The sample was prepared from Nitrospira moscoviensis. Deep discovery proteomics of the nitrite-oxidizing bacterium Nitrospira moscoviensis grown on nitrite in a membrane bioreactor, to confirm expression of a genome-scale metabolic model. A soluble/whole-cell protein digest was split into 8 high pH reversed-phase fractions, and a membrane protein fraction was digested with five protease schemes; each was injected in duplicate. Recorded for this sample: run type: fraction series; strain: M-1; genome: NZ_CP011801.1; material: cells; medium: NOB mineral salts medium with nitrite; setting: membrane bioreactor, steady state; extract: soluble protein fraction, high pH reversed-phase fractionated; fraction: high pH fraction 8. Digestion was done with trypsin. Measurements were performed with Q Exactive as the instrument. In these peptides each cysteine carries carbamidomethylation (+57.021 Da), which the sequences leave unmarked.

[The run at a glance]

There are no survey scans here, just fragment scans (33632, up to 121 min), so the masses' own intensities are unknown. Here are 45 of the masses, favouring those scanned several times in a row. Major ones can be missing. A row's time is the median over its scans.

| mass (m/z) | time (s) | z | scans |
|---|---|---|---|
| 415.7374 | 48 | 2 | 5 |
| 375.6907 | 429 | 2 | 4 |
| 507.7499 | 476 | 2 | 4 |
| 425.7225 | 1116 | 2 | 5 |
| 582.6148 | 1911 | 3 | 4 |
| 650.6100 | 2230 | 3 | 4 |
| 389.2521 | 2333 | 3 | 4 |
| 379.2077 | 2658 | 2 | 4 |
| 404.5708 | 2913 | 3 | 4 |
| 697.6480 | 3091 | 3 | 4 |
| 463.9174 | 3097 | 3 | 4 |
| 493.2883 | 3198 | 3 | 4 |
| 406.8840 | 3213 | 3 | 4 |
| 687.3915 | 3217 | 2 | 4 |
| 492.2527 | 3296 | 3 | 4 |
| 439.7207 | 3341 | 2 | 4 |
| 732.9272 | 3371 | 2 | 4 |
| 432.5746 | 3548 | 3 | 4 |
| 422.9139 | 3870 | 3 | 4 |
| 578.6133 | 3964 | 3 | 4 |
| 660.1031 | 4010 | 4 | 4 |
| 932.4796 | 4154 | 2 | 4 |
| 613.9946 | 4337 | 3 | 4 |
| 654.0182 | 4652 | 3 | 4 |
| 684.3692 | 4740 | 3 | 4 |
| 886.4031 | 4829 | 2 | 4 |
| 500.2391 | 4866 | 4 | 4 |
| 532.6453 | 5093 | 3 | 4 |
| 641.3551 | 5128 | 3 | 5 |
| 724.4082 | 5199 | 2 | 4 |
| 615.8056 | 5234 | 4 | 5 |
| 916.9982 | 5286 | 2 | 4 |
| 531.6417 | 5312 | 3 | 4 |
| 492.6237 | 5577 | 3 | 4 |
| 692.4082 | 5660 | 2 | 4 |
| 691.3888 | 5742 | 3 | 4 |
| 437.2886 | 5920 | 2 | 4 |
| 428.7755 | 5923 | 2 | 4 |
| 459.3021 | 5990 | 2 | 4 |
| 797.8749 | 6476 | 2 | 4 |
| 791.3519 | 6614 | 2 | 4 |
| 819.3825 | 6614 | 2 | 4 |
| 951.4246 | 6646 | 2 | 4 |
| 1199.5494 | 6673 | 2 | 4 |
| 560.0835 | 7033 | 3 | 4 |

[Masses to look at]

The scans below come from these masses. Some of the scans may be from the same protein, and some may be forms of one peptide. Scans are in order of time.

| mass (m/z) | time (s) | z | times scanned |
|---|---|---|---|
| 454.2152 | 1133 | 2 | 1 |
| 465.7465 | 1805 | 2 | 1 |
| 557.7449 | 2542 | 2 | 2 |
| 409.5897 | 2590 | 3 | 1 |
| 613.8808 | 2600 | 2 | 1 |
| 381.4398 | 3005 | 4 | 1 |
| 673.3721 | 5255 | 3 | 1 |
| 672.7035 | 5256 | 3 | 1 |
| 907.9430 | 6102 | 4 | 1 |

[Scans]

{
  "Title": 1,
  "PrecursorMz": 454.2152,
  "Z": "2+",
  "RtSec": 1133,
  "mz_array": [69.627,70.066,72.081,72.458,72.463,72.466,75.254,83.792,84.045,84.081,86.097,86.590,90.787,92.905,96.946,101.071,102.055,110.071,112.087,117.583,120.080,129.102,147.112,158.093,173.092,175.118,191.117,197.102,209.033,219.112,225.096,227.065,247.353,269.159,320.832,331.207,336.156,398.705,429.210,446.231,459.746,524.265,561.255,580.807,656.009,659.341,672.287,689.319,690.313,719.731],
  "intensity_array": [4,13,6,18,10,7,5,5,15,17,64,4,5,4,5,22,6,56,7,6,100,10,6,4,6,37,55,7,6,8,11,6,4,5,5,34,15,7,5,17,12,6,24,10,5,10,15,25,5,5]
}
Possible peptides:
* AFQDDGVR: 99%
Labelled peaks: y1 (175.118); y3 (331.207); y4 (446.231); y5 (561.255); y6 (689.319); b2 (219.112); y1-NH3 (158.093); y4-NH3 (429.210); y6-NH3 (672.287); y6-H2O++ (336.156); a2 (191.117); imm V (72.081); imm Q-NH3 (84.045); imm Q (101.071); imm R-NH3 (112.087); imm F (120.080)

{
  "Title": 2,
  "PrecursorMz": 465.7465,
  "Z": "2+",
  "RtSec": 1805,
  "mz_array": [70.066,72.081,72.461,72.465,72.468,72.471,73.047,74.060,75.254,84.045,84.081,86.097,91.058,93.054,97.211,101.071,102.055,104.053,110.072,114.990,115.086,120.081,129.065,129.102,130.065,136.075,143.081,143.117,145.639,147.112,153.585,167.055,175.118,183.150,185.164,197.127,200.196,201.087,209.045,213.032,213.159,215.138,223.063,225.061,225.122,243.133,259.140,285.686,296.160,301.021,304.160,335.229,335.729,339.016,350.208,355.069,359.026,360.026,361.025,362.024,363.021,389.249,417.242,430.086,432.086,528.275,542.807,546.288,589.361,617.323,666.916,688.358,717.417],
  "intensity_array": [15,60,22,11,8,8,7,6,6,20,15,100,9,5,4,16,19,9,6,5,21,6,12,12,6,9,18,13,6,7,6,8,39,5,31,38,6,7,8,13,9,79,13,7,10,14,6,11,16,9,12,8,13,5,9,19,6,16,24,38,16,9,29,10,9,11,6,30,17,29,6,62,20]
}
Possible peptides:
* EIAAELER: 99%
Labelled peaks: y1 (175.118); y2 (304.160); y3 (417.242); y4 (546.288); y5 (617.323); y6 (688.358); b2 (243.133); y4-H2O (528.275); b2-H2O (225.122); b3-H2O (296.160); a1 (102.055); a2 (215.138); imm E-H2O (84.045); imm L/I (86.097)

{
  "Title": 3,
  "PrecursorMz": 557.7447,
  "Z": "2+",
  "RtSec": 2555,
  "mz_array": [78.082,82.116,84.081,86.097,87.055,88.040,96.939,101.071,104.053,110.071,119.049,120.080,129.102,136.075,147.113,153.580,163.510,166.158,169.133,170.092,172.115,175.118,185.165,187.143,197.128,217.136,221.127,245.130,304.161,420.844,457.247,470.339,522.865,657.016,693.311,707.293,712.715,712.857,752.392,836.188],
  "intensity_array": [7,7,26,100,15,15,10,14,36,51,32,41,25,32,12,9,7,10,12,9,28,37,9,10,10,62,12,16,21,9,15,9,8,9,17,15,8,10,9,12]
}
Possible peptides: none found

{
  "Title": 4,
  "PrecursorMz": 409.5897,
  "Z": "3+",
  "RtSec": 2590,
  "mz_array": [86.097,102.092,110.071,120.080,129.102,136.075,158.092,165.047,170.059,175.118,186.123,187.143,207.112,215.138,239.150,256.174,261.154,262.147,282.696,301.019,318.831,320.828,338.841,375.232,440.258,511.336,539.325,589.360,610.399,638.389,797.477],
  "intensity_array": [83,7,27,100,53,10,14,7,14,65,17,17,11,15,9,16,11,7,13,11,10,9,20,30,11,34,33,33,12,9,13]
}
Possible peptides:
* VRPSVVTILSR: 99%
Labelled peaks: y1 (175.118); y2 (262.147); y3 (375.232); y5 (589.360); b2 (256.174); b4 (440.258); b5 (539.325); b6 (638.389); y1-NH3 (158.092); b2-NH3 (239.150); b2-NH3++ (120.080); a6 (610.399); internal TI-CO (187.143); internal TI (215.138); imm L/I (86.097)

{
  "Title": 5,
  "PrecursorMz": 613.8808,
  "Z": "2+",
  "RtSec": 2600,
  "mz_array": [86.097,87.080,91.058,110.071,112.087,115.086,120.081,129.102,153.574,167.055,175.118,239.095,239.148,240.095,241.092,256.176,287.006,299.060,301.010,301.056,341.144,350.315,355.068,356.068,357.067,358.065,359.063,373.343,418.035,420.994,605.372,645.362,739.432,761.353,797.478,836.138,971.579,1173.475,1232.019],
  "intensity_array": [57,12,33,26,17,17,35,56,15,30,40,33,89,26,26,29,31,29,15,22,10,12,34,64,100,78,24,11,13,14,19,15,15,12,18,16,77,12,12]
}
Possible peptides:
* VRPSVVTILSR: 90%
Labelled peaks: y1 (175.118); y9 (971.579); b2 (256.176); b7 (739.432); b2-NH3 (239.148); p-NH3++ (605.372); imm L/I (86.097); imm R-NH3 (112.087)

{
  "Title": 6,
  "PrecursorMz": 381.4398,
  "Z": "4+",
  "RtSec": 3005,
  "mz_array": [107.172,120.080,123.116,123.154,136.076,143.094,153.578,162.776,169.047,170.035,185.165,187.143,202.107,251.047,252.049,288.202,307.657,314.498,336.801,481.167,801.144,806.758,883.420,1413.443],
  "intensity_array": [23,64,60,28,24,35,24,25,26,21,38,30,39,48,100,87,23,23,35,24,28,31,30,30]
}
Possible peptides: unidentified

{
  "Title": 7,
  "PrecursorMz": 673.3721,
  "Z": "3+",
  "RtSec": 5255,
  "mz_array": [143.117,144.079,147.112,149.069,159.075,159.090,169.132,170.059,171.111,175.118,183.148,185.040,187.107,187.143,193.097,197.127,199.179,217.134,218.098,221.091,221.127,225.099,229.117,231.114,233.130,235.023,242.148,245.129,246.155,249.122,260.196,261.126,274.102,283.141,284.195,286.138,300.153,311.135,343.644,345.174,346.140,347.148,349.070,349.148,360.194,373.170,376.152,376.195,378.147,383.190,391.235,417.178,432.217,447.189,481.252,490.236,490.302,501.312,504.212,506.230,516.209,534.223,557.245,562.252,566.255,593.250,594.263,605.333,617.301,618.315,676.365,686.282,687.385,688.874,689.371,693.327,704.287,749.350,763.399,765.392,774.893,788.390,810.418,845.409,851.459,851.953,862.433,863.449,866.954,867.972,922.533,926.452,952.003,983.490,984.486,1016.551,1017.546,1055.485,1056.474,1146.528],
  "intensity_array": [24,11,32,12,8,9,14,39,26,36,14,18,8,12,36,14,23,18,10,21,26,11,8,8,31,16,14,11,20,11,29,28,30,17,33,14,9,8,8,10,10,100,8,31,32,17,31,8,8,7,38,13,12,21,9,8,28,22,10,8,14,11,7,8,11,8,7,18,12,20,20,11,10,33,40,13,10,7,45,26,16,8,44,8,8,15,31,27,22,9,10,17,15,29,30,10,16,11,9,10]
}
Possible peptides:
* IGLIAGN[Deamidated]GRFPIIFADNAR with an M+2 precursor: 55%
Labelled peaks: y1 (175.118); y2 (246.155); y3 (360.194); y6 (693.327); y9 (1016.551); y12++ (688.874); y14++ (774.893); y15++ (810.418); y16++ (866.954); y18++ (952.003); b2 (171.111); b3 (284.195); y7-H2O (788.390); a2 (143.117); y12++ isotope (689.371); y9 isotope (1017.546)

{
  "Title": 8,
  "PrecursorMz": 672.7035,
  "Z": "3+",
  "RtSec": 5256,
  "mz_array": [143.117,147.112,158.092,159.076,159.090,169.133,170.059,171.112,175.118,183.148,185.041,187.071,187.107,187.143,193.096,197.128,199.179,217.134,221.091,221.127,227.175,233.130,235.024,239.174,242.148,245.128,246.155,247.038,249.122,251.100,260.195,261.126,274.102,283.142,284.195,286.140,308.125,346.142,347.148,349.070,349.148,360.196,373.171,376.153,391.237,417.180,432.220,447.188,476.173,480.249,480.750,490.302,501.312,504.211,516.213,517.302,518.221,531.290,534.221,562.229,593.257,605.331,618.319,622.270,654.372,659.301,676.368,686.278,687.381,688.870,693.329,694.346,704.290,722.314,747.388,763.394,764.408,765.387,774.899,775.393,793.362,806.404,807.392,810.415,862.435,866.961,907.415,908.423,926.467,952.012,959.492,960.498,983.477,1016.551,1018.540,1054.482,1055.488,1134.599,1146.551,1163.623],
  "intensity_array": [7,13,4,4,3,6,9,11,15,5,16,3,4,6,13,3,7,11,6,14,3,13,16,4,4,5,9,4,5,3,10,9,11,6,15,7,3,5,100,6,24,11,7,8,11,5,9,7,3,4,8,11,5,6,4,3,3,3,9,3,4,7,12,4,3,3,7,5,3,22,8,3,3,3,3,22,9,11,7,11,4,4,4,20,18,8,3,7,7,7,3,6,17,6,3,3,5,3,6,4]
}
Possible peptides:
* IGLIAGN[Deamidated]GRFPIIFADNAR: 98%
Labelled peaks: y1 (175.118); y2 (246.155); y3 (360.196); y6 (693.329); y7 (806.404); y9 (1016.551); y10 (1163.623); y12++ (688.870); y14++ (774.899); y15++ (810.415); y16++ (866.961); y18++ (952.012); b2 (171.112); b3 (284.195); y1-NH3 (158.092); a2 (143.117)

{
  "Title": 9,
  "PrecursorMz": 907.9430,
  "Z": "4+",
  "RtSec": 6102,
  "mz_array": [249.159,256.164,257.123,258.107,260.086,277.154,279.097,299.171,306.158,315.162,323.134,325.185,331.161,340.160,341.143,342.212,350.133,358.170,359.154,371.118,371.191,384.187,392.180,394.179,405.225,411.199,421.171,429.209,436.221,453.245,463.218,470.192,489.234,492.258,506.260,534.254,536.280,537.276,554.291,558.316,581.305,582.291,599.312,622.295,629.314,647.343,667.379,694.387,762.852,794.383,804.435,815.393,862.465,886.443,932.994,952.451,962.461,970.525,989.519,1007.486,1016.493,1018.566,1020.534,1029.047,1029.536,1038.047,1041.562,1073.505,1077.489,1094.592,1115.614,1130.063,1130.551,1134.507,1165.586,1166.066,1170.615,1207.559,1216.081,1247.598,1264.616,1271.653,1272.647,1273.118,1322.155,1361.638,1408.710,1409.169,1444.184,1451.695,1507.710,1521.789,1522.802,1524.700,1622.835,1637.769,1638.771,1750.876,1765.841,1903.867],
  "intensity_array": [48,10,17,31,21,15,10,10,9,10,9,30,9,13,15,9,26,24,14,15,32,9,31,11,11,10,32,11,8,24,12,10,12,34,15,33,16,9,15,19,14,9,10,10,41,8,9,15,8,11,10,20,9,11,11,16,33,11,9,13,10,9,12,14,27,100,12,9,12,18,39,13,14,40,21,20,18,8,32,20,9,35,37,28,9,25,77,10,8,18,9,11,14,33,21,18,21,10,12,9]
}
Possible peptides:
* TGAQAGLQSGDVITALDQHQIYNLGDFWHSVMR: 99%
Labelled peaks: y2 (306.158); y3 (405.225); y4 (492.258); y5 (629.314); y5++ (315.162); y6 (815.393); y7 (962.461); y8 (1077.489); y9 (1134.507); y10 (1247.598); y11 (1361.638); y12 (1524.700); y12++ (762.852); y13 (1637.769); y14 (1765.841); y17++ (1073.505); y20++ (1216.081); y22++ (1322.155); y25++ (1451.695); b4 (358.170); b5 (429.209); b7 (599.312); y20-NH3++ (1207.559); b4-H2O (340.160); b4-NH3 (341.143); b5-H2O (411.199); b7-H2O (581.305); b7-NH3 (582.291); internal GAQ (257.123); internal SGD (260.086); internal GLQ (299.171); internal SGDV (359.154); internal QHQ (394.179); y13 isotope (1638.771)

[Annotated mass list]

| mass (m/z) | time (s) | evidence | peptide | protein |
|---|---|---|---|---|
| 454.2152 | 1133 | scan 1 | AFQDDGVR | UDP-2,3-diacylglucosamine pyrophosphatase (A0A0K2GH48) |
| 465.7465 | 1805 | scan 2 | EIAAELER | UDP-2,3-diacylglucosamine pyrophosphatase (A0A0K2GH48) |
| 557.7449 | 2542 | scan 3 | unknown | - |
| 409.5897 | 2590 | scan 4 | VRPSVVTILSR | Trypsin-like serine peptidase, S1C (A0A0K2G7G1) |
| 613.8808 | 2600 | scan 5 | VRPSVVTILSR | Trypsin-like serine peptidase, S1C (A0A0K2G7G1) |
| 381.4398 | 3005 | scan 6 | unknown | - |
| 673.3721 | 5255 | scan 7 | IGLIAGN[Deamidated]GRFPIIFADNAR with an M+2 precursor (uncertain) | UDP-2,3-diacylglucosamine pyrophosphatase (A0A0K2GH48), if the peptide is right |
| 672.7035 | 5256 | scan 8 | IGLIAGN[Deamidated]GRFPIIFADNAR | UDP-2,3-diacylglucosamine pyrophosphatase (A0A0K2GH48) |
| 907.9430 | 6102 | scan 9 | TGAQAGLQSGDVITALDQHQIYNLGDFWHSVMR | Trypsin-like serine peptidase, S1C (A0A0K2G7G1) |

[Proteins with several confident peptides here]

- Scans 1, 2 and 8: 3 peptides of UDP-2,3-diacylglucosamine pyrophosphatase (NITMOv2_3535, A0A0K2GH48). These scans cover residues 11-29, 69-76 and 117-124 of its 280 residues. Scan 7 may belong here too.
- Scans 4, 5 and 9: 2 peptides of Trypsin-like serine peptidase, S1C (NITMOv2_0373, A0A0K2G7G1). These scans cover residues 32-42 and 267-299 of its 331 residues.